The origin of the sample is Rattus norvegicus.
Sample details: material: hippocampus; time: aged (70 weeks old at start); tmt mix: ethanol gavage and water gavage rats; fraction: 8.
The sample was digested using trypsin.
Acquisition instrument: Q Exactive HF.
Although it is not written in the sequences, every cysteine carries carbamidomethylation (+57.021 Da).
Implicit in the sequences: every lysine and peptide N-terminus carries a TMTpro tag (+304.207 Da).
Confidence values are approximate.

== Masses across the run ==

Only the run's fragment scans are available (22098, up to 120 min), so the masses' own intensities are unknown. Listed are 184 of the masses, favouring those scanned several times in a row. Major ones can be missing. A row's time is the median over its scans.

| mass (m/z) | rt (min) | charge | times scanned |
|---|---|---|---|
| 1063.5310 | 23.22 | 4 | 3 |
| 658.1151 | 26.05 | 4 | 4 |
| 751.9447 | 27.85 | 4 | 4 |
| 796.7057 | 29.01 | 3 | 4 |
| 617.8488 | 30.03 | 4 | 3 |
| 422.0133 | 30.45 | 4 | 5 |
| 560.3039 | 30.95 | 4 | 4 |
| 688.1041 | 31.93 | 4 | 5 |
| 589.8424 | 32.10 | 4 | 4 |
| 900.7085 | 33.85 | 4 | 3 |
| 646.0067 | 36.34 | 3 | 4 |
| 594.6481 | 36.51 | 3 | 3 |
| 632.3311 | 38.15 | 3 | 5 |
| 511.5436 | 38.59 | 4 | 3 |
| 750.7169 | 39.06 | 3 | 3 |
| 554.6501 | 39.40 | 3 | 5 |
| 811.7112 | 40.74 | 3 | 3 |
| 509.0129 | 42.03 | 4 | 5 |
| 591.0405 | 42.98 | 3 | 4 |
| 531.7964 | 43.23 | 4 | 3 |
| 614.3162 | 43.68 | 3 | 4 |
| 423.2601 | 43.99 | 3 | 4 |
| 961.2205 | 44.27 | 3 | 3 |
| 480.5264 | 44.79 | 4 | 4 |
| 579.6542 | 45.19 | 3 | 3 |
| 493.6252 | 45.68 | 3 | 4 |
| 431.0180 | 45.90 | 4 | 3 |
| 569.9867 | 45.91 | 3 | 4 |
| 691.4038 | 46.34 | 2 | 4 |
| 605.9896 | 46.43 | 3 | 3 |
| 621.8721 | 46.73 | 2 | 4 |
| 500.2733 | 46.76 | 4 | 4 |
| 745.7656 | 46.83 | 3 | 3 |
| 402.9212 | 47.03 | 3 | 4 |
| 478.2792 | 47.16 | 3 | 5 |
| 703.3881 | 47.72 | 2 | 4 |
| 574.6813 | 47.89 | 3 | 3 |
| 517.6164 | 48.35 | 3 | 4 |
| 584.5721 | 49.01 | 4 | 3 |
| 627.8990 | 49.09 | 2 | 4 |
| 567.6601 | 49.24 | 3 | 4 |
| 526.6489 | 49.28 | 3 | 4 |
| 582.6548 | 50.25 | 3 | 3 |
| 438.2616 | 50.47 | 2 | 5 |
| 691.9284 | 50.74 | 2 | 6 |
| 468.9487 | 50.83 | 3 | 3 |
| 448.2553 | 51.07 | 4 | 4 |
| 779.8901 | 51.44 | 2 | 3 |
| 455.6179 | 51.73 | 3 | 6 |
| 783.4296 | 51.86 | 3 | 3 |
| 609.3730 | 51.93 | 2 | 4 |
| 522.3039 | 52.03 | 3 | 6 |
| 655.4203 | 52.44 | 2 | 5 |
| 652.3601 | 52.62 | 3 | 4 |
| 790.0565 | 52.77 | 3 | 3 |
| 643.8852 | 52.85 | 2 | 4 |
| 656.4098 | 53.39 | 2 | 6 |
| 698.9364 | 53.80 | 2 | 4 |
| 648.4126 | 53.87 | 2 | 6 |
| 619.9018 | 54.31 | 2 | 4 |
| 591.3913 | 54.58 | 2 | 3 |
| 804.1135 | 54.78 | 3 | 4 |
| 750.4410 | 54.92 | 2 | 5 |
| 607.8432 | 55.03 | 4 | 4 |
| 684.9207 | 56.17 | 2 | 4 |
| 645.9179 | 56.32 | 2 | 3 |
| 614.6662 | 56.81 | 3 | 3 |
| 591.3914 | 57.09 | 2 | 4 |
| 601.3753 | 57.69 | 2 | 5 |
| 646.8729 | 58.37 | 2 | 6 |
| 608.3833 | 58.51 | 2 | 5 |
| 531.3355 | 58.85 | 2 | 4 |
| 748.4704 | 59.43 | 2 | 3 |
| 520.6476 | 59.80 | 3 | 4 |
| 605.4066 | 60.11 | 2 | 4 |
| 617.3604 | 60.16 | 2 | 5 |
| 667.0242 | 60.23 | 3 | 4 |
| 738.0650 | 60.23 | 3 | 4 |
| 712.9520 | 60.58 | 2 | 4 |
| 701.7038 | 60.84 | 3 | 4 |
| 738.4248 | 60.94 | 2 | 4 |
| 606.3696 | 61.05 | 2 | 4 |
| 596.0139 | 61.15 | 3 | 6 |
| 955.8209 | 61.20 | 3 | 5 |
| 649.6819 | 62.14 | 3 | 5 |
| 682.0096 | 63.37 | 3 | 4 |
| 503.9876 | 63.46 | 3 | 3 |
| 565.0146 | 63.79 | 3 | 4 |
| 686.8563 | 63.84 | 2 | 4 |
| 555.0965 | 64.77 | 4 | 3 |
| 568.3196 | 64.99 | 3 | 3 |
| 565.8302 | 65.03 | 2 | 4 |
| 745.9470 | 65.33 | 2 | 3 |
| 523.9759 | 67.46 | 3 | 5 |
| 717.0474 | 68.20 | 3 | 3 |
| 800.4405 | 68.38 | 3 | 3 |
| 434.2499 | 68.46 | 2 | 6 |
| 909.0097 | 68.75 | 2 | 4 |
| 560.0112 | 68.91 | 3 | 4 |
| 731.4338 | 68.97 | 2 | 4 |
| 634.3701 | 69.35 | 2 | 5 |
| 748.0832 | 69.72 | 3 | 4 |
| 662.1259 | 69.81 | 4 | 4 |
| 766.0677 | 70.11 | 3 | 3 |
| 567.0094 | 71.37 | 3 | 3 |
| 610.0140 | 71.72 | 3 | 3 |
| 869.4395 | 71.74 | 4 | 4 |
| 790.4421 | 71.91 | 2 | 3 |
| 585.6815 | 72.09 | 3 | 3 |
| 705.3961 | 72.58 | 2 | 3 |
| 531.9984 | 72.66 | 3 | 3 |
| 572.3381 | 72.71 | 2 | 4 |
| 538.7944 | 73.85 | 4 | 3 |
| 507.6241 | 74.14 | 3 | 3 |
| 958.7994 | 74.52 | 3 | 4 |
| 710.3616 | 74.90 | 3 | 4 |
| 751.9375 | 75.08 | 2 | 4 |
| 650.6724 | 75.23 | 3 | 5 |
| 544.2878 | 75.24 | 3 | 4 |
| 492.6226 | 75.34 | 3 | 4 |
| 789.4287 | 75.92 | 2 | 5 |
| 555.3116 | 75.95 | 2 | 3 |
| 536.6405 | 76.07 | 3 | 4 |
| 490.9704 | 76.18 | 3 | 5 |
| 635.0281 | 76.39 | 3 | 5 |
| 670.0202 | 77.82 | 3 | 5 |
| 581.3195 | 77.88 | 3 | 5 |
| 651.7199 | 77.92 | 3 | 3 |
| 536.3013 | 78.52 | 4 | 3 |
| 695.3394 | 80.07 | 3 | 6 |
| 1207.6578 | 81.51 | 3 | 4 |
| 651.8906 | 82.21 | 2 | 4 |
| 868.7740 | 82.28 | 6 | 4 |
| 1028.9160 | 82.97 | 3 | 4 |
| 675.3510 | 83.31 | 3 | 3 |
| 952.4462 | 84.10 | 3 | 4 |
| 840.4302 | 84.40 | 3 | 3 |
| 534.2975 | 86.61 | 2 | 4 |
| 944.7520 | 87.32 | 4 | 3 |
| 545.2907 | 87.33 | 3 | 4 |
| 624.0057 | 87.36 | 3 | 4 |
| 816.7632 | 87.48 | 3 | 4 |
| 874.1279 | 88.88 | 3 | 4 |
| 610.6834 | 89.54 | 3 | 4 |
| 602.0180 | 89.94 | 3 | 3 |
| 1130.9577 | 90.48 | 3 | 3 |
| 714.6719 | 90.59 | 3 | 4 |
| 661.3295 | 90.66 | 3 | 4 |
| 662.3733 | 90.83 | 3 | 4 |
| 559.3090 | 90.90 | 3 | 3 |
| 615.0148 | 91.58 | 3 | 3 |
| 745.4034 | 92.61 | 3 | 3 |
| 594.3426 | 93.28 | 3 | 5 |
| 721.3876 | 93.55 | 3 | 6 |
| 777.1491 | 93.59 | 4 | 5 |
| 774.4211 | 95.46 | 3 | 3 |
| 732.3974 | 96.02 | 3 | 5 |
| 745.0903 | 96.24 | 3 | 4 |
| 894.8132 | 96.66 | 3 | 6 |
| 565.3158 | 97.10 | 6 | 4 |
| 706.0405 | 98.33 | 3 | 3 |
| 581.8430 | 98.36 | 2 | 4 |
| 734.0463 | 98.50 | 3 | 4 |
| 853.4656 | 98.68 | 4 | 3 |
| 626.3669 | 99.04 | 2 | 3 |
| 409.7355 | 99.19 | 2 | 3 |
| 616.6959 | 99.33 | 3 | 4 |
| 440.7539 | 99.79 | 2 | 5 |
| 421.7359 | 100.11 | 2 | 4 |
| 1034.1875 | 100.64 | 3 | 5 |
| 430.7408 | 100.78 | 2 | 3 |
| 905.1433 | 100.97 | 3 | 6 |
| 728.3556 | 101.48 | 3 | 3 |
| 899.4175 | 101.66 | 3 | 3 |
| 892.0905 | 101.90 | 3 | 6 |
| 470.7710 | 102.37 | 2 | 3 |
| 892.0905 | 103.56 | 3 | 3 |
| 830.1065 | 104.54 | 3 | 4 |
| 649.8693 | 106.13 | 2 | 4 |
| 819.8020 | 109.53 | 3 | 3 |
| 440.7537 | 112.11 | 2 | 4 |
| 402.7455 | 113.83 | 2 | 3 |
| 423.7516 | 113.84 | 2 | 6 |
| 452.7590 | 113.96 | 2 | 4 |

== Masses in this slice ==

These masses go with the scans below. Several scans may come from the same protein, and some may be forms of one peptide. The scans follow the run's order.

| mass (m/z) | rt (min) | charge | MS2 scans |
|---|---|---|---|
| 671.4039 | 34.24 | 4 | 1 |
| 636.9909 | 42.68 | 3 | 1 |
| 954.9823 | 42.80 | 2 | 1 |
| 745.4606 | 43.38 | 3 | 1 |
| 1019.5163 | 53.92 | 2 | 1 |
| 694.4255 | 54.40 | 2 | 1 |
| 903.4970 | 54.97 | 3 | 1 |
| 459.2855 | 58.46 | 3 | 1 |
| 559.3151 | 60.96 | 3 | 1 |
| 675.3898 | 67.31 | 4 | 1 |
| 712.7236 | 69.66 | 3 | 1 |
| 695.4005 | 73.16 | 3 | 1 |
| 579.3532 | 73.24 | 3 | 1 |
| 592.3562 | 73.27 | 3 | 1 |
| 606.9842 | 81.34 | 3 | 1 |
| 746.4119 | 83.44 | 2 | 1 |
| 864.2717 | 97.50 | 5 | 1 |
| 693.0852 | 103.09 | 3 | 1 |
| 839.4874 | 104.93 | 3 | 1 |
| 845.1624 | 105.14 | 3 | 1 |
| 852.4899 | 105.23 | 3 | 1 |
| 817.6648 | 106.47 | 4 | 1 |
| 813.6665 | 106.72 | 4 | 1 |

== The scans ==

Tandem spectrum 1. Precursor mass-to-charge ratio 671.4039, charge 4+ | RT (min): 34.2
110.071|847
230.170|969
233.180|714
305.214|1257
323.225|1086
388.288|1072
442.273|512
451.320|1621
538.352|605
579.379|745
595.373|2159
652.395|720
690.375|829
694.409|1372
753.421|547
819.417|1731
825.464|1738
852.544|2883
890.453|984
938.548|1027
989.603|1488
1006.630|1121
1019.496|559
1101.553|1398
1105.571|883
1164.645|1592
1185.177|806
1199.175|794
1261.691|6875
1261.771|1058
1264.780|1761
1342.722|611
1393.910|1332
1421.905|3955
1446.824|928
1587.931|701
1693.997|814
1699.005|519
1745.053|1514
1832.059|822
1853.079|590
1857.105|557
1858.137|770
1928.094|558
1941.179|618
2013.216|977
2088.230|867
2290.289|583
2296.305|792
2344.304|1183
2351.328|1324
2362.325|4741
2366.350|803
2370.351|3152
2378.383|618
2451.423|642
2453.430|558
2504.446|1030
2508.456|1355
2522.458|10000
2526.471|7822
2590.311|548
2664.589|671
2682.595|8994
Ion assignments: 451.320 y1 +K, 538.352 y2 +S, 595.373 y3 +G, 825.464 y5 +TE, 938.548 y6 +L, 1164.645 y8 +PE, 1261.691 y9 +P, 1693.997 y10 +K, 852.544 b2 +KD, 989.603 b3 +H, 1421.905 b4 +K, 1745.053 b7 +PPE, 1858.137 b8 +L, 2088.230 b10 +TE, 1941.179 b9-H2O, 1393.910 a4, 2682.595 precursor, 110.071 imm H, 305.214 intact tag
Assignment: KDHKPPELTEGSK
Estimated confidence: 99%

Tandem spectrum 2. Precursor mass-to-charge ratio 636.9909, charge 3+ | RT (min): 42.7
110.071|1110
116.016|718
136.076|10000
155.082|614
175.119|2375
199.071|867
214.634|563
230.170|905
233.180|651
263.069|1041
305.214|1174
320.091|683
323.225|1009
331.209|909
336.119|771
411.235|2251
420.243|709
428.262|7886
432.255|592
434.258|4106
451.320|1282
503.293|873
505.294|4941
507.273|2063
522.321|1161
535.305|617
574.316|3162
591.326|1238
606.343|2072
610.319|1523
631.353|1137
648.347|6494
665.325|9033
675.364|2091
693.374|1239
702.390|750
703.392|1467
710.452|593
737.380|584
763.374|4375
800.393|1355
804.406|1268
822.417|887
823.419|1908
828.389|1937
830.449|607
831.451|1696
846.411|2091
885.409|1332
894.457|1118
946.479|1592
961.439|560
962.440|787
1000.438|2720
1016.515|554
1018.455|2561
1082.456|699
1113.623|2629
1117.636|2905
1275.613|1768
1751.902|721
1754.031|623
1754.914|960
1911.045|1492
Ion assignments: 175.119 y1 +R, 432.255 y4 +SGL, 503.293 y5 +A, 631.353 y6 +Q, 702.390 y7 +A, 830.449 y9 +GA, 1016.515 y11 +AD, 434.258 b1 +E, 535.305 b2 +T, 606.343 b3 +A, 693.374 b4 +S, 822.417 b5 +E, 675.364 b4-H2O, 804.406 b5-H2O, 946.479 b7-H2O, 305.214 intact tag
Assignment: ETASEAADGAAQASGLR
Estimated confidence: 99%

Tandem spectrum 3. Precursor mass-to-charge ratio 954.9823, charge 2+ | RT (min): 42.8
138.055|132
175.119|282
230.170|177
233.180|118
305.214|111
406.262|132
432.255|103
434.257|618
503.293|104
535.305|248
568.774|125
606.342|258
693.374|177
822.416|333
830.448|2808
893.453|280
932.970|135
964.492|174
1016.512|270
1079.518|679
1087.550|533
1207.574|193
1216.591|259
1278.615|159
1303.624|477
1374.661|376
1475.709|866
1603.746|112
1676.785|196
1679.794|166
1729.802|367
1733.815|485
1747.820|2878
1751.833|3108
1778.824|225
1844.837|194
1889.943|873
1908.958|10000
The same neutral mass as scan 2, in a different charge state and at about the same time. Recurring here: scan 2's b3, b4, b5, y1, y4, y5, y9 and y11.
Ion assignments: 175.119 y1 +R, 432.255 y4 +SGL, 503.293 y5 +A, 830.448 y9, 1016.512 y11 +AD, 1087.550 y12 +A, 1216.591 y13 +E, 1303.624 y14 +S, 1374.661 y15 +A, 1475.709 y16 +T, 434.257 b1 +E, 535.305 b2 +T, 606.342 b3 +A, 693.374 b4 +S, 822.416 b5 +E, 893.453 b6 +A, 964.492 b7 +A, 1079.518 b8 +D, 1207.574 b10 +GA, 1278.615 b11 +A, 1603.746 b15-H2O, 406.262 a1, 1908.958 precursor, 305.214 intact tag
Assignment: ETASEAADGAAQASGLR
Estimated confidence: 99%

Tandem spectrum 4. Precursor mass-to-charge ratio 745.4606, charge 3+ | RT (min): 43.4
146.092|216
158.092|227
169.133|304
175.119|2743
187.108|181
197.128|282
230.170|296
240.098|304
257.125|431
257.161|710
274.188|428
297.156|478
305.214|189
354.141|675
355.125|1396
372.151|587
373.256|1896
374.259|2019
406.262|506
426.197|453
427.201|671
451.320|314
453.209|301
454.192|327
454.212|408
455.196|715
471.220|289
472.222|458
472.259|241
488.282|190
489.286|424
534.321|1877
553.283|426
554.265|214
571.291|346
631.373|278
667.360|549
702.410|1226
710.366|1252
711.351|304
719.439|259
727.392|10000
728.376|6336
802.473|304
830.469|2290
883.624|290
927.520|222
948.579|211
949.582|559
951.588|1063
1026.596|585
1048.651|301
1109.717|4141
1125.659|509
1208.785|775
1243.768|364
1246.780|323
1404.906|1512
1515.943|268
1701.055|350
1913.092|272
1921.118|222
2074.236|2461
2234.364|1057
Ion assignments: 451.320 y1 +K, 883.624 y2 +K, 1109.717 y4 +PE, 1208.785 y5 +V, 1404.906 y7 +PV, 1701.055 y10 +PAQ, 406.262 b1 +T, 534.321 b2 +Q, 631.373 b3 +P, 702.410 b4 +A, 830.469 b5 +Q, 927.520 b6 +P, 1026.596 b7 +V, 1125.659 b8 +V, 1515.943 y8-NH3, 802.473 a5, 2234.364 precursor, 297.156 QPA internal, 305.214 intact tag
Assignment: TQPAQPVVPEKK
Estimated confidence: 99%

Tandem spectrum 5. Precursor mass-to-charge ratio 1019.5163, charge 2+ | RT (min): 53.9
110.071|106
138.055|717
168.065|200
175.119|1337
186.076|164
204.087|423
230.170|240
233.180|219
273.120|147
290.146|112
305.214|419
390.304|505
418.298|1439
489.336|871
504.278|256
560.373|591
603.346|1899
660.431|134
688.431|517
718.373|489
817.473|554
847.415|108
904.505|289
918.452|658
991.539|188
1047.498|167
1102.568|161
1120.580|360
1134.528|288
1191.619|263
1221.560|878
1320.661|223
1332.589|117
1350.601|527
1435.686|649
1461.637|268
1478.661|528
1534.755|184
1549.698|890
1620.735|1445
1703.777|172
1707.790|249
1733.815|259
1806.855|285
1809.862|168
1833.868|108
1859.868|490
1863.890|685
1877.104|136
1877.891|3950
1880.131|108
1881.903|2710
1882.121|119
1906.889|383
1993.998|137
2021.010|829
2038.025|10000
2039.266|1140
Ion assignments: 175.119 y1 +R, 290.146 y2 +D, 504.278 y4 +TI, 603.346 y5 +V, 718.373 y6 +D, 847.415 y7 +E, 918.452 y8 +A, 1047.498 y9 +E, 1134.528 y10 +S, 1221.560 y11 +S, 1350.601 y12 +E, 1478.661 y13 +Q, 1549.698 y14 +A, 1620.735 y15 +A, 418.298 b1 +L, 489.336 b2 +A, 560.373 b3 +A, 688.431 b4 +Q, 817.473 b5 +E, 904.505 b6 +S, 991.539 b7 +S, 1120.580 b8 +E, 1191.619 b9 +A, 1320.661 b10 +E, 1435.686 b11 +D, 1534.755 b12 +V, 273.120 y2-NH3, 1332.589 y12-H2O, 1461.637 y13-NH3, 1102.568 b8-H2O, 390.304 a1, 2038.025 precursor, 305.214 intact tag
Assignment: LAAQESSEAEDVTIDR
Estimated confidence: 99%

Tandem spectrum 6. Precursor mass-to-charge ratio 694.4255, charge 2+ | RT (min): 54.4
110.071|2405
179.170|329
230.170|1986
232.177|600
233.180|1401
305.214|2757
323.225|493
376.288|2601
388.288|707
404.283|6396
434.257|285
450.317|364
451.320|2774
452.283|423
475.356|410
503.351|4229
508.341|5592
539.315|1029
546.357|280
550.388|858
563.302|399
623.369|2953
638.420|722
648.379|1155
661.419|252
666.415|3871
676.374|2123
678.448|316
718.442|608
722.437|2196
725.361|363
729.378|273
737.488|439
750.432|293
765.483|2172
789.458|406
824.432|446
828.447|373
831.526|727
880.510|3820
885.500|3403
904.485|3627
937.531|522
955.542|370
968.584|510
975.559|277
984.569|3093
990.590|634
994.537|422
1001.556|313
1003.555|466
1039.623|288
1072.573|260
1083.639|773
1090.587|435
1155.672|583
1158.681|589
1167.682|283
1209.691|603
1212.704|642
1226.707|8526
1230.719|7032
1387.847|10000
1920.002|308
Ion assignments: 451.320 y1 +K, 508.341 y2 +G, 623.369 y3 +D, 722.437 y4 +V, 885.500 y5 +Y, 984.569 y6 +V, 404.283 b1 +V, 503.351 b2 +V, 666.415 b3 +Y, 765.483 b4 +V, 880.510 b5 +D, 937.531 b6 +G, 376.288 a1, 475.356 a2, 638.420 a3, 737.488 a4, 1387.847 precursor, 305.214 intact tag
Assignment: VVYVDGK
Estimated confidence: 99%

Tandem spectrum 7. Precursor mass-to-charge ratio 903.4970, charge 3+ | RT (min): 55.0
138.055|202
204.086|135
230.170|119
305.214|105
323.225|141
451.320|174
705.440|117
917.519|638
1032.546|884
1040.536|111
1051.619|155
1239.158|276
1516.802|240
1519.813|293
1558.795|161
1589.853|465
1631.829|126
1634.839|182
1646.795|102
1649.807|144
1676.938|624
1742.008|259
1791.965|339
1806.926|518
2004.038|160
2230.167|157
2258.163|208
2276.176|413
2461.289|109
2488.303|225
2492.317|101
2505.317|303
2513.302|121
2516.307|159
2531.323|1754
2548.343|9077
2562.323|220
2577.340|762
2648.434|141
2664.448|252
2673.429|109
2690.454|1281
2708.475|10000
Ion assignments: no ion series assigned
Assignment: none found

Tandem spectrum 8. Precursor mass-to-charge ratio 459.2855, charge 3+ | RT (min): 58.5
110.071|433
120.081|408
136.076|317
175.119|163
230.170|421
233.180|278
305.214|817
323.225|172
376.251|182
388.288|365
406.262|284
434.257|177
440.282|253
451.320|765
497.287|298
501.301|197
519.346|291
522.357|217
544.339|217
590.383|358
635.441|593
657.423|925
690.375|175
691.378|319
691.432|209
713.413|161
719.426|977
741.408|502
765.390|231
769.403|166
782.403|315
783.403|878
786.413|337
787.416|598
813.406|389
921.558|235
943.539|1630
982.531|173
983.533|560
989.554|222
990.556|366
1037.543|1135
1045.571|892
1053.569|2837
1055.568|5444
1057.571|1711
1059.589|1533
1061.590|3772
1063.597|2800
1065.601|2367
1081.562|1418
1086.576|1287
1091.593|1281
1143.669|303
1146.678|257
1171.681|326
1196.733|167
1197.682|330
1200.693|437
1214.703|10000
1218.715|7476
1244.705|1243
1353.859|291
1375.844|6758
Ion assignments: 451.320 y1 +K, 522.357 y2 +A, 635.441 y3 +I, 406.262 b1 +T, 519.346 b2 +L, 590.383 b3 +A, 741.408 b4 +E[Cation:Na], 713.413 a4, 1375.844 precursor, 305.214 intact tag
Assignment: TLAEIAK + a sodium ion in place of a proton (+21.982 Da) (site open)
Estimated confidence: 40%

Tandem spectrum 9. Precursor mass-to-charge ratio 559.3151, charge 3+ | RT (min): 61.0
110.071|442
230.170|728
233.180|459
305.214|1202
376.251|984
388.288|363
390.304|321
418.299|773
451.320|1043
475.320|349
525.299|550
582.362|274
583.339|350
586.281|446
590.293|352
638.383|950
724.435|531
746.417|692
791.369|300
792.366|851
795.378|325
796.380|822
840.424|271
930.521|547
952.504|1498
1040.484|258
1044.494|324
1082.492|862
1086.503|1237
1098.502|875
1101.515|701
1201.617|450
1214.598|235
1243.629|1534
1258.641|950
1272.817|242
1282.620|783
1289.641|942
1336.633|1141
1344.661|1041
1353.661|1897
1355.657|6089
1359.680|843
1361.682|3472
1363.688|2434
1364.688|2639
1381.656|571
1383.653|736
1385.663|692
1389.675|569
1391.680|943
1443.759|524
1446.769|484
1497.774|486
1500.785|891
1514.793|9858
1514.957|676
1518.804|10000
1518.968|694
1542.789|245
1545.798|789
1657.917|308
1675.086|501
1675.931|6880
Ion assignments: 451.320 y1 +K, 724.435 y3 +IC, 1201.617 y8, 1258.641 y9 +G, 418.299 b1 +L, 475.320 b2 +G, 952.504 b7, 390.304 a1, 1675.931 precursor, 305.214 intact tag
Assignment: LGPGVSDICK with a sodium ion in place of a proton (+21.982 Da) (unlocalised)
Estimated confidence: 35%

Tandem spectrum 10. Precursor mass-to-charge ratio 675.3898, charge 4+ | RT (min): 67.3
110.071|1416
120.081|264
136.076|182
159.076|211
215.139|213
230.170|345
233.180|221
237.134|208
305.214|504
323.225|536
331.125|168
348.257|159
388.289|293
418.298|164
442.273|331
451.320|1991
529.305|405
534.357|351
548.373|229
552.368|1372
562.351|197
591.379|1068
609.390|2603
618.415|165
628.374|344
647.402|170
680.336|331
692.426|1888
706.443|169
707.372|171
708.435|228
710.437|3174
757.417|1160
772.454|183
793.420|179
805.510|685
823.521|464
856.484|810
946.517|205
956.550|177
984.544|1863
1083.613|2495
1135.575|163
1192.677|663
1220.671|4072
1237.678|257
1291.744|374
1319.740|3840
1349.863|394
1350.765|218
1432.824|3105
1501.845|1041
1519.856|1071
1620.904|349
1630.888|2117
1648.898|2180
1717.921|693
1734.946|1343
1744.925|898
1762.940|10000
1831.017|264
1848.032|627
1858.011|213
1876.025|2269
Ion assignments: 451.320 y1 +K, 552.368 y2 +T, 609.390 y3 +G, 710.437 y4 +T, 823.521 y5 +L, 442.273 b1 +H, 529.305 b2 +S, 628.374 b3 +V, 757.417 b4 +E, 856.484 b5 +V, 984.544 b6 +Q, 1083.613 b7 +V, 1220.671 b8 +H, 1319.740 b9 +V, 1432.824 b10 +L, 1519.856 b11 +S, 1648.898 b12 +E, 1762.940 b13 +N, 1876.025 b14 +I, 534.357 y2-H2O, 591.379 y3-H2O, 692.426 y4-H2O, 805.510 y5-H2O, 1501.845 b11-H2O, 1630.888 b12-H2O, 1744.925 b13-H2O, 1858.011 b14-H2O, 956.550 a6, 1192.677 a8, 1291.744 a9, 1620.904 a12, 1734.946 a13, 1848.032 a14, 159.076 TG internal, 215.139 LT internal, 237.134 VH internal, 331.125 SEN internal, 110.071 imm H, 305.214 intact tag
Assignment: HSVEVQVHVLSENILTGTK
Estimated confidence: 99%

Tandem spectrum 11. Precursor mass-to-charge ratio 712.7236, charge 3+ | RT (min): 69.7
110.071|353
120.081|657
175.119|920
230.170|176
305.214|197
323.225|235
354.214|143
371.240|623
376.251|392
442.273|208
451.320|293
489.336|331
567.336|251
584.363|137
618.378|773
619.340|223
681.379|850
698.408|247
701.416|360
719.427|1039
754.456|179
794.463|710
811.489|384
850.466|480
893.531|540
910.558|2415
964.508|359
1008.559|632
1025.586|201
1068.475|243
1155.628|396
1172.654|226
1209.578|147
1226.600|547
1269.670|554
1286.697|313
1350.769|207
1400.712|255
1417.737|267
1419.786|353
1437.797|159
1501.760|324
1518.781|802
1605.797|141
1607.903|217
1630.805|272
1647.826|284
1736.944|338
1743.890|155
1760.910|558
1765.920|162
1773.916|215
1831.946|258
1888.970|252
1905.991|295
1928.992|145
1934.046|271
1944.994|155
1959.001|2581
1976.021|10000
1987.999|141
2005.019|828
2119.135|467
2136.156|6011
Ion assignments: 175.119 y1 +R, 371.240 y3 +PV, 584.363 y5 +GR, 698.408 y6 +N, 811.489 y7 +I, 910.558 y8 +V, 1025.586 y9 +D, 1172.654 y10 +F, 1286.697 y11 +N, 1417.737 y12 +M, 1518.781 y13 +T, 1647.826 y14 +E, 1760.910 y15 +L, 376.251 b1 +A, 489.336 b2 +L, 618.378 b3 +E, 719.427 b4 +T, 850.466 b5 +M, 964.508 b6 +N, 1226.600 b8 +FD, 1765.920 b13, 354.214 y3-NH3, 567.336 y5-NH3, 681.379 y6-NH3, 794.463 y7-NH3, 893.531 y8-NH3, 1008.559 y9-NH3, 1155.628 y10-NH3, 1269.670 y11-NH3, 1400.712 y12-NH3, 1501.760 y13-NH3, 1630.805 y14-NH3, 1743.890 y15-NH3, 701.416 b4-H2O, 1209.578 b8-NH3, 2136.156 precursor, 120.081 imm F, 305.214 intact tag
Assignment: ALETMNFDVINGRPVR
Estimated confidence: 99%

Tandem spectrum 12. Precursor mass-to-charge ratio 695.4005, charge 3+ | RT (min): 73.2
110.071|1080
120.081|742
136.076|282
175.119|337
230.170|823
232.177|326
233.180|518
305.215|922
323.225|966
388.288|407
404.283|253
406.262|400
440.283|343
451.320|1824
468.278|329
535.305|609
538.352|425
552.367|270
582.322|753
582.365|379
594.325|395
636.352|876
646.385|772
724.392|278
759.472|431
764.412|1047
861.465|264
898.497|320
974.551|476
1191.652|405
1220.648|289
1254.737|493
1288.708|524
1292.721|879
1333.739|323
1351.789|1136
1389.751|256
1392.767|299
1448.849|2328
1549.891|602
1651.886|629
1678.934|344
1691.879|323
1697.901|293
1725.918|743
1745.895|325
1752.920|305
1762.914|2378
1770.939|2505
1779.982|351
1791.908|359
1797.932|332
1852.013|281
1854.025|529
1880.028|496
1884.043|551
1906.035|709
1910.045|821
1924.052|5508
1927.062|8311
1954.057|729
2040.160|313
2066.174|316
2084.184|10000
Ion assignments: 451.320 y1 +K, 898.497 y4 +TW[Dioxidation]Q, 1678.934 y11, 406.262 b1 +T, 764.412 b4 +TQE, 861.465 b5 +P, 974.551 b6 +L, 2084.184 precursor, 305.215 intact tag
Assignment: TTQEPLIVTW[Dioxidation]QK
Estimated confidence: 40%

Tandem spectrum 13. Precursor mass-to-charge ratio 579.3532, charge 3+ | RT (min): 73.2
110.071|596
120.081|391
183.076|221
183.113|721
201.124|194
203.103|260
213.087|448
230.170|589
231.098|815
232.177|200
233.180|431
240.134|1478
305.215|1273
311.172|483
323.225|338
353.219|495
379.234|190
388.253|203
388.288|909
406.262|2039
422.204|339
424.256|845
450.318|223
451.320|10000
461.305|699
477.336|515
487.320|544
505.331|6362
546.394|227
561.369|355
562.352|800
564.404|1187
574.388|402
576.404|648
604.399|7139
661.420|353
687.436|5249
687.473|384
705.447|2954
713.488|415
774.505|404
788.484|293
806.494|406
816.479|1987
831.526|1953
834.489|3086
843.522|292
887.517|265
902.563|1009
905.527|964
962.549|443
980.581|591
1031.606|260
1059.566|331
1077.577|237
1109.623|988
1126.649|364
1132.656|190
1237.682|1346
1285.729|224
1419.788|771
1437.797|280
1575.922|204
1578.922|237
Ion assignments: 451.320 y1 +K, 564.404 y2 +L, 774.505 y4 +N[Ammonia-loss]L, 831.526 y5 +G, 902.563 y6 +A, 1031.606 y7 +E, 1132.656 y8 +T, 406.262 b1 +T, 505.331 b2 +V, 604.399 b3 +V, 705.447 b4 +T, 834.489 b5 +E, 905.527 b6 +A, 962.549 b7 +G, 1059.566 b8 +N[Ammonia-loss], 1285.729 b10 +LL, 546.394 y2-H2O, 487.320 b2-H2O, 687.436 b4-H2O, 816.479 b5-H2O, 887.517 b6-H2O, 477.336 a2, 576.404 a3, 806.494 a5, 183.113 VT-H2O internal, 201.124 VT internal, 203.103 TE-CO internal, 213.087 TE-H2O internal, 231.098 TE internal, 305.215 intact tag
Assignment: TVVTEAGN[Ammonia-loss]LLK
Estimated confidence: 75%

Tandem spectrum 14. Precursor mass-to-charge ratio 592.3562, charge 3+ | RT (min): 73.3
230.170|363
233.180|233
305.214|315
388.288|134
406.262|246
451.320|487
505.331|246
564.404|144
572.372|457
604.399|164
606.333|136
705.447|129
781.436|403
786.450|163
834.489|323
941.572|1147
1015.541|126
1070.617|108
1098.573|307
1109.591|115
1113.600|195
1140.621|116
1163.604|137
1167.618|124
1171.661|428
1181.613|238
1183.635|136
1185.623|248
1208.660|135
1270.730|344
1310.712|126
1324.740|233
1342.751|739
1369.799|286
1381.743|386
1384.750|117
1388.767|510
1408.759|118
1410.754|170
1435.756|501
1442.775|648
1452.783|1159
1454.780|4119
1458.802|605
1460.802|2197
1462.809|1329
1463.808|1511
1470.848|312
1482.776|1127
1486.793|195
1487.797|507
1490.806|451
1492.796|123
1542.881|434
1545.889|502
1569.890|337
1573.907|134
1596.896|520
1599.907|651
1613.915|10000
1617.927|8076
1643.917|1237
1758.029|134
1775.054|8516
Ion assignments: no ion series assigned
Assignment: unassigned

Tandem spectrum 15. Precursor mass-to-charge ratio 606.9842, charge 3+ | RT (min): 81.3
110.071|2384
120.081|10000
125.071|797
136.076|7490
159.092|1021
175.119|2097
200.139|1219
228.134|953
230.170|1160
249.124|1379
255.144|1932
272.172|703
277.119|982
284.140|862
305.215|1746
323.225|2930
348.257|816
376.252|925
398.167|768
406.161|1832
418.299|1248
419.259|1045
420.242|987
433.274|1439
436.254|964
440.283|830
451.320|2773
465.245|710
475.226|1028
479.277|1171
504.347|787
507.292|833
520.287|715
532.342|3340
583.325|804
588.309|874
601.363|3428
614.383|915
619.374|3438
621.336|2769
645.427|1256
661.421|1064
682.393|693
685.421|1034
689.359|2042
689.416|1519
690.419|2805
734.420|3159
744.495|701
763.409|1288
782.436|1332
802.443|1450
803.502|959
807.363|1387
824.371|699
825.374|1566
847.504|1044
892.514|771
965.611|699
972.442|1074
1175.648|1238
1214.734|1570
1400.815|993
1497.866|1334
Ion assignments: 175.119 y1 +R, 272.172 y2 +P, 520.287 y4 +TF, 621.336 y5 +T, 734.420 y6 +L, 847.504 y7 +L, 465.245 b1 +C, 825.374 b5, 972.442 b6 +F, 255.144 y2-NH3, 807.363 b5-H2O, 120.081 imm F, 305.215 intact tag
Assignment: CSEGSFLLTTFPR
Estimated confidence: 99%

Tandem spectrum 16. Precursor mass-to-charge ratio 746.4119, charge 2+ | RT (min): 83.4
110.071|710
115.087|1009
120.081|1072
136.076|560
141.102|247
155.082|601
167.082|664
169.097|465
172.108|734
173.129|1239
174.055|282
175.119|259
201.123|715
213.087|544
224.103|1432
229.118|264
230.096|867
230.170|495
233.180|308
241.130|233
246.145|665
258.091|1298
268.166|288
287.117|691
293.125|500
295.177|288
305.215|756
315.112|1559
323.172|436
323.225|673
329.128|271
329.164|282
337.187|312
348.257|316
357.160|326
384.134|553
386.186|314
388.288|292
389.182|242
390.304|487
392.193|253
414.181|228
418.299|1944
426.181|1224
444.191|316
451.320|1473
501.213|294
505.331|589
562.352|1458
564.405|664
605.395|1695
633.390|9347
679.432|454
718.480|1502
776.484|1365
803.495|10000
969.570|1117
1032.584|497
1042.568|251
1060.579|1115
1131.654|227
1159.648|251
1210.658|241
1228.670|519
Ion assignments: 246.145 y2 +LN, 418.299 b1 +I, 505.331 b2 +S, 562.352 b3 +G, 633.390 b4 +A, 803.495 b6 +IG, 1060.579 b8 +PC, 1159.648 b9 +V, 229.118 y2-NH3, 1042.568 b8-H2O, 1228.670 b10-H2O, 390.304 a1, 605.395 a4, 1032.584 a8, 1131.654 a9, 155.082 GP internal, 173.129 SL-CO internal, 201.123 SL internal, 230.096 PC-CO internal, 258.091 PC internal, 268.166 IGP internal, 315.112 GPC internal, 357.160 PCV internal, 414.181 GPCV internal, 444.191 PCVS internal, 305.215 intact tag
Assignment: ISGAIGPCVSLN
Estimated confidence: 99%

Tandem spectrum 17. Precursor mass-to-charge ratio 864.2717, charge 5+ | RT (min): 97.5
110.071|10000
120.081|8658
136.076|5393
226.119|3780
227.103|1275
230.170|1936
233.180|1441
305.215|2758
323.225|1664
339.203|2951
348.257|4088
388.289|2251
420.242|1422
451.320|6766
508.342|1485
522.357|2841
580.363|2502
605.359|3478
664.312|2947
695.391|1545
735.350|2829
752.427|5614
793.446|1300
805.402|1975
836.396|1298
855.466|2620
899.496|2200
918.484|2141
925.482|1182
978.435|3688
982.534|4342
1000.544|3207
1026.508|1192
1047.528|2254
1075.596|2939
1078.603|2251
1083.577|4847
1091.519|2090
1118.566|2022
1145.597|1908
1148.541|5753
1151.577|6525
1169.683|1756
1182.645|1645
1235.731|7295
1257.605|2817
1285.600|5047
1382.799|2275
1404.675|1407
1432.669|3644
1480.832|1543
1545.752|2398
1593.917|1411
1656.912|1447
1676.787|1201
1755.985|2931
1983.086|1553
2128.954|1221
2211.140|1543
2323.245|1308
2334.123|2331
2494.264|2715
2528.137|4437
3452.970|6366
Ion assignments: 451.320 y1 +K, 580.363 y2 +E, 695.391 y3 +D, 925.482 y5 +TE, 1151.577 y7 +PE, 605.359 b4, 752.427 b5 +F, 899.496 b6 +F, 1000.544 b7 +T, 2323.245 b16, 982.534 b7-H2O, 1145.597 b8-H2O, 348.257 a1, 339.203 PQL internal, 120.081 imm F, 136.076 imm Y, 305.215 intact tag
Assignment: AASAFFTYVSLNQEGKPLPVPQLVPETEDEK
Estimated confidence: 90%

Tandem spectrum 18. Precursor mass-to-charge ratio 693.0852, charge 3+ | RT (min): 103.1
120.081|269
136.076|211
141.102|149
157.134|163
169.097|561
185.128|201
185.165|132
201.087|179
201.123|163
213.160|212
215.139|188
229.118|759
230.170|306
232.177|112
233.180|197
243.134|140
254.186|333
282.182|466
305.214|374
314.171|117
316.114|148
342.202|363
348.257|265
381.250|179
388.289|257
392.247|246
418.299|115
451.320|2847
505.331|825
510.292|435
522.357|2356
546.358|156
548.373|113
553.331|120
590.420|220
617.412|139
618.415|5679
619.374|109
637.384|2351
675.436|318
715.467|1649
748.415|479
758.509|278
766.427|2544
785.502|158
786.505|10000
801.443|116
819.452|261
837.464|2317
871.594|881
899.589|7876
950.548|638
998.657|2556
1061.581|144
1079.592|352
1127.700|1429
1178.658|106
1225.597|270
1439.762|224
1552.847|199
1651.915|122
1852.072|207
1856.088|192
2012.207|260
Ion assignments: 451.320 y1 +K, 522.357 y2 +A, 637.384 y3 +D, 766.427 y4 +E, 837.464 y5 +A, 950.548 y6 +L, 1079.592 y7 +E, 1178.658 y8 +V, 392.247 b1 +S, 505.331 b2 +L, 618.415 b3 +L, 715.467 b4 +P, 786.505 b5 +A, 899.589 b6 +I, 998.657 b7 +V, 1127.700 b8 +E, 619.374 y3-H2O, 748.415 y4-H2O, 819.452 y5-H2O, 1061.581 y7-H2O, 590.420 a3, 758.509 a5, 871.594 a6, 141.102 PA-CO internal, 157.134 AI-CO internal, 169.097 PA internal, 185.128 AI internal, 185.165 IV-CO internal, 201.087 AE internal, 201.123 VE-CO internal, 213.160 IV internal, 215.139 EL-CO internal, 229.118 VE internal, 243.134 EL internal, 282.182 LPA internal, 314.171 ELA internal, 316.114 AED internal, 342.202 IVE internal, 381.250 PAIV internal, 510.292 PAIVE internal, 305.214 intact tag
Assignment: SLLPAIVELAEDAK
Estimated confidence: 99%

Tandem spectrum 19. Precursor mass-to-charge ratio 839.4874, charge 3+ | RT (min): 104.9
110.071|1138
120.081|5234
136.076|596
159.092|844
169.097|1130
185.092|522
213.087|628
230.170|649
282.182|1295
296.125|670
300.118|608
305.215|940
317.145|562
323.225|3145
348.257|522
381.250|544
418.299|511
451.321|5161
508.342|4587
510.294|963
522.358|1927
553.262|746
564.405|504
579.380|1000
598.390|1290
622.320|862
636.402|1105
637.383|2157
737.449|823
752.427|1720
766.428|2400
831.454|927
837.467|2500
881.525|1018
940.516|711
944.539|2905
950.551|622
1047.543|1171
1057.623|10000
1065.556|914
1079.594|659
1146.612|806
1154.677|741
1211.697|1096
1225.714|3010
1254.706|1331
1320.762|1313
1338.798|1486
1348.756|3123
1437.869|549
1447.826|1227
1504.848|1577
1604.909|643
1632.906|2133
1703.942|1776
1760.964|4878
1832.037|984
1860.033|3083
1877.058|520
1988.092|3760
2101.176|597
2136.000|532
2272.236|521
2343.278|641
Ion assignments: 451.321 y1 +K, 522.358 y2 +A, 637.383 y3 +D, 766.428 y4 +E, 837.467 y5 +A, 950.551 y6 +L, 1079.594 y7 +E, 831.454 b5, 944.539 b6 +L, 1057.623 b7 +L, 1154.677 b8 +P, 1225.714 b9 +A, 1338.798 b10 +I, 1437.869 b11 +V, 282.182 LPA internal, 381.250 PAIV internal, 510.294 PAIVE internal, 305.215 intact tag
Assignment: Q[Ammonia-loss]LSQSLLPAIVELAEDAK
Estimated confidence: 35%
Competing matches: QLSQ[Ammonia-loss]SLLPAIVELAEDAK (35%)

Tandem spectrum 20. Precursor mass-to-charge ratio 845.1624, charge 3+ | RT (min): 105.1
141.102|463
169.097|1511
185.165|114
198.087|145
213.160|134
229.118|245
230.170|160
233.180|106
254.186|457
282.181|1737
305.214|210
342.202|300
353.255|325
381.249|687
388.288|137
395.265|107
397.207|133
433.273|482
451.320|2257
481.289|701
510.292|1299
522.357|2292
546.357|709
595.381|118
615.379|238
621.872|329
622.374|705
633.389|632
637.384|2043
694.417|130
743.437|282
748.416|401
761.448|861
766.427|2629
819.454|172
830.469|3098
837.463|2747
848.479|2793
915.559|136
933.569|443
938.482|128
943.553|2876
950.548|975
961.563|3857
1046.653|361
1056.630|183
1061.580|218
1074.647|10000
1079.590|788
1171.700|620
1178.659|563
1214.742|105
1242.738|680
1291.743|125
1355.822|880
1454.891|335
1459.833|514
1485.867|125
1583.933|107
Compared with scan 18, this peptide measures about 456.23 Da heavier. The peaks in common include scan 18's y1, y2, y3, y4, y5, y6, y7 and y8. Moved by the same mass: scan 18's b1 to 848.479 (b5 here), b2 to 961.563 (b6 here), b3 to 1074.647 (b7 here), b4 to 1171.700 (b8 here), b5 to 1242.738 (b9 here).
Ion assignments: 451.320 y1 +K, 522.357 y2 +A, 637.384 y3 +D, 766.427 y4 +E, 837.463 y5 +A, 950.548 y6 +L, 1079.590 y7 +E, 1178.659 y8 +V, 1291.743 y9 +I, 1459.833 y11 +PA, 433.273 b1 +Q, 546.357 b2 +L, 633.389 b3 +S, 761.448 b4 +Q, 848.479 b5 +S, 961.563 b6 +L, 1074.647 b7 +L, 1171.700 b8 +P, 1242.738 b9 +A, 1355.822 b10 +I, 1454.891 b11 +V, 1583.933 b12 +E, 748.416 y4-H2O, 819.454 y5-H2O, 1061.580 y7-H2O, 615.379 b3-H2O, 743.437 b4-H2O, 830.469 b5-H2O, 943.553 b6-H2O, 1056.630 b7-H2O, 933.569 a6, 1046.653 a7, 1214.742 a9, 141.102 PA-CO internal, 169.097 PA internal, 185.165 IV-CO internal, 213.160 IV internal, 229.118 VE internal, 282.181 LPA internal, 342.202 IVE internal, 381.249 PAIV internal, 395.265 LLPA internal, 510.292 PAIVE internal, 305.214 intact tag
Assignment: QLSQSLLPAIVELAEDAK
Estimated confidence: 99%

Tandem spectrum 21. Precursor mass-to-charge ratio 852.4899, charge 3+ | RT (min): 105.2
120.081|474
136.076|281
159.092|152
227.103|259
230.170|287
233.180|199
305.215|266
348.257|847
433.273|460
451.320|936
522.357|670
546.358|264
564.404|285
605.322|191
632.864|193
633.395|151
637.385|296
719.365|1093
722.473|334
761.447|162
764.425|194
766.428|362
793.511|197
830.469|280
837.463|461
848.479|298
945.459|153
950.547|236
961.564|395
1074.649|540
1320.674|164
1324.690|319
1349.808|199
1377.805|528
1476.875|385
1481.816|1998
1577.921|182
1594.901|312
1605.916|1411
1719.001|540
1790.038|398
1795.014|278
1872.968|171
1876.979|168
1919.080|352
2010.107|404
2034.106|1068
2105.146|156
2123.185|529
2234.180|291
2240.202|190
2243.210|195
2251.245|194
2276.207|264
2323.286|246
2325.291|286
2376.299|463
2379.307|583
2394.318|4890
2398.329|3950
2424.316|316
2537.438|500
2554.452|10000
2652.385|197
Ion assignments: no ion series assigned
Assignment: no confident match

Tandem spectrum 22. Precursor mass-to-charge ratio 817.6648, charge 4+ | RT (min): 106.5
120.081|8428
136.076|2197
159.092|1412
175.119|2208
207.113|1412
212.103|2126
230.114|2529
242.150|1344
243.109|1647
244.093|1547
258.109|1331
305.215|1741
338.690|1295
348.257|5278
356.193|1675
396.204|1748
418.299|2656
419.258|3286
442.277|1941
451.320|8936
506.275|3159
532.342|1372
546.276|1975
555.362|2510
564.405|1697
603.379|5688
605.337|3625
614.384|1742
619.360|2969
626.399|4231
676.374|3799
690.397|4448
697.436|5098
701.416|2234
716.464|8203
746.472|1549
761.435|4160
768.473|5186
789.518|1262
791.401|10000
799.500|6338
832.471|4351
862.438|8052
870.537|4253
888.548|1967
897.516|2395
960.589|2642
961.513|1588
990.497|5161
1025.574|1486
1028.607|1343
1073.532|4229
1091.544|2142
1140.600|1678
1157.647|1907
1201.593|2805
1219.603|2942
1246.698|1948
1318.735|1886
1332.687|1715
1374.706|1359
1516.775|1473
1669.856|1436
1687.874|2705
Ion assignments: 175.119 y1 +R, 506.275 y4 +LM[Oxidation]A, 619.360 y5 +I, 690.397 y6 +A, 761.435 y7 +A, 832.471 y8 +A, 961.513 y9 +E, 419.258 b1 +N, 605.337 b2 +W, 676.374 b3 +A, 791.401 b4 +D, 862.438 b5 +A, 990.497 b6 +Q, 1091.544 b7 +T, 1219.603 b8 +Q, 1332.687 b9 +I, 1687.874 b12 +QNI, 442.277 y4-CH4SO, 555.362 y5-CH4SO, 626.399 y6-CH4SO, 697.436 y7-CH4SO, 768.473 y8-CH4SO, 897.516 y9-CH4SO, 1025.574 y10-CH4SO, 1140.600 y11-CH4SO, 1374.706 y13-CH4SO, 1516.775 y15-CH4SO, 1073.532 b7-H2O, 1201.593 b8-H2O, 1669.856 b12-H2O, 212.103 QT-H2O internal, 230.114 QT internal, 242.150 QI internal, 243.109 QN internal, 244.093 DQ internal, 258.109 QE internal, 356.193 IQN internal, 120.081 imm F, 159.092 imm W, 305.215 intact tag
Assignment: NWADAQTQIQNIAASFDQEAAAILM[Oxidation]AR
Estimated confidence: 99%

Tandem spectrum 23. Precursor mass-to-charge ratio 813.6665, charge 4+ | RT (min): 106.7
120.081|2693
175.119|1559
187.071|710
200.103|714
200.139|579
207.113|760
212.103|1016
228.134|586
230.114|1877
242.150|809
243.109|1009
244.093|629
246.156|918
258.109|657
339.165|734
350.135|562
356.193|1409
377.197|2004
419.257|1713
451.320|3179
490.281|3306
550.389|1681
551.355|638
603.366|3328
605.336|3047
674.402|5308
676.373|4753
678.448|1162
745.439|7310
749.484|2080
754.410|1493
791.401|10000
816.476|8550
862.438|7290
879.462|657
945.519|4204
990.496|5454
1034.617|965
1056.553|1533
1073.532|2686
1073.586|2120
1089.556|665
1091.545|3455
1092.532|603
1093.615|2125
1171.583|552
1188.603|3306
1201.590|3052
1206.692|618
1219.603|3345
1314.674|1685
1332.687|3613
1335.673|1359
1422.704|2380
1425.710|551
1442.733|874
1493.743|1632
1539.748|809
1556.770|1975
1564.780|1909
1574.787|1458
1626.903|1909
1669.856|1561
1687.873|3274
Compared with scan 22, this peptide measures about 15.99 Da lighter. The peaks in common include scan 22's b4, b5, b6, b7, b8, b9, b12 and y1. Shifted by that mass: scan 22's y4 to 490.281, y5 to 603.366, y6 to 674.402, y7 to 745.439, y8 to 816.476.
Ion assignments: 175.119 y1 +R, 246.156 y2 +A, 377.197 y3 +M, 490.281 y4 +L, 603.366 y5 +I, 674.402 y6 +A, 745.439 y7 +A, 816.476 y8 +A, 945.519 y9 +E, 1073.586 y10 +Q, 1188.603 y11 +D, 1335.673 y12 +F, 1422.704 y13 +S, 1493.743 y14 +A, 1564.780 y15 +A, 419.257 b1 +N, 605.336 b2 +W, 676.373 b3 +A, 791.401 b4 +D, 862.438 b5 +A, 990.496 b6 +Q, 1091.545 b7 +T, 1219.603 b8 +Q, 1332.687 b9 +I, 1574.787 b11 +QN, 1687.873 b12 +I, 1056.553 y10-NH3, 1171.583 y11-NH3, 1073.532 b7-H2O, 1201.590 b8-H2O, 1314.674 b9-H2O, 1442.733 b10-H2O, 1556.770 b11-H2O, 1669.856 b12-H2O, 187.071 AD internal, 200.103 AQ internal, 200.139 NI-CO internal, 212.103 QT-H2O internal, 228.134 NI internal, 230.114 QT internal, 242.150 QI internal, 243.109 QN internal, 244.093 DQ internal, 258.109 QE internal, 350.135 SFD internal, 356.193 IQN internal, 120.081 imm F
Assignment: NWADAQTQIQNIAASFDQEAAAILMAR
Estimated confidence: 99%

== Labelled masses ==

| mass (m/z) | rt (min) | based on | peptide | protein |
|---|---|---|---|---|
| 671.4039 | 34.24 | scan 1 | KDHKPPELTEGSK | Washc2 |
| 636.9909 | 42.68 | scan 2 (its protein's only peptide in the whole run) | ETASEAADGAAQASGLR | Tpr (rests on one peptide) |
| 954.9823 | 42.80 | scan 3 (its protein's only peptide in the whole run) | ETASEAADGAAQASGLR | Tpr (rests on one peptide) |
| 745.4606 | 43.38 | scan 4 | TQPAQPVVPEKK | Washc2 |
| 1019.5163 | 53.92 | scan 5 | LAAQESSEAEDVTIDR | Washc2 |
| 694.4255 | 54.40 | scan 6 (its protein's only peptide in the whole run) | VVYVDGK | Faiml (rests on one peptide) |
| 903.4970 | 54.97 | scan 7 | unknown | - |
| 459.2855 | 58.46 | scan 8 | TLAEIAK and a sodium ion in place of a proton (+21.982 Da), position not fixed by the fragments (only a guess) | Nono (or a close relative), if the peptide is right |
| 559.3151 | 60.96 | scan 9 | LGPGVSDICK and a sodium ion in place of a proton (+21.982 Da), position not fixed by the fragments (only a guess) | Psap, if the peptide is right |
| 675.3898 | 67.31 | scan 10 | HSVEVQVHVLSENILTGTK | Acot7 |
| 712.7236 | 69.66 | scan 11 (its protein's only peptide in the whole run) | ALETMNFDVINGRPVR | Pabpc1l2b (rests on one peptide) |
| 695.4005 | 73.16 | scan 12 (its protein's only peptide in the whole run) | TTQEPLIVTW[Dioxidation]QK (only a guess) | Cd200, if the peptide is right (rests on one peptide) |
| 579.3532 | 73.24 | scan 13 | TVVTEAGN[Ammonia-loss]LLK (uncertain) | Psap, if the peptide is right |
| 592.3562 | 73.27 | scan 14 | unknown | - |
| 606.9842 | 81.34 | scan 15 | CSEGSFLLTTFPR | Nono |
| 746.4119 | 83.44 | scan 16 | ISGAIGPCVSLN | Sec23a |
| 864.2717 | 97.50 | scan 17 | AASAFFTYVSLNQEGKPLPVPQLVPETEDEK | Acot7 |
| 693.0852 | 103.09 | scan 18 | SLLPAIVELAEDAK | Ppp2r1a |
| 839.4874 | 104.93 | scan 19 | Q[Ammonia-loss]LSQSLLPAIVELAEDAK (only a guess) | Ppp2r1a, if the peptide is right |
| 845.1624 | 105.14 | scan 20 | QLSQSLLPAIVELAEDAK | Ppp2r1a |
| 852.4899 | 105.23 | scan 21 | unknown | - |
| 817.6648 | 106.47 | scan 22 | NWADAQTQIQNIAASFDQEAAAILM[Oxidation]AR | Sec23a |
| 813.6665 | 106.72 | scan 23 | NWADAQTQIQNIAASFDQEAAAILMAR | Sec23a |

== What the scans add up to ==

- Scans 1, 4 and 5: 3 peptides of WASH complex subunit 2 (Washc2, Q80X08). These scans cover residues 886-897, 902-914 and 1036-1051 of its 1328 residues.
- Scans 10 and 17: 2 peptides of Cytosolic acyl coenzyme A thioester hydrolase (Acot7, Q64559). These scans cover residues 135-153 and 326-356 of its 381 residues.
- Scans 16, 22 and 23: 2 peptides of Protein transport protein SEC23 (Sec23a, F7F6X6). These scans cover residues 416-427 and 502-528 of its 765 residues.
- Scans 18 and 20: 2 peptides of Protein phosphatase 2 scaffold subunit A alpha (Ppp2r1a, A0ABK0M661). These scans cover residues 399-416 of its 593 residues. Scan 19 may belong here too.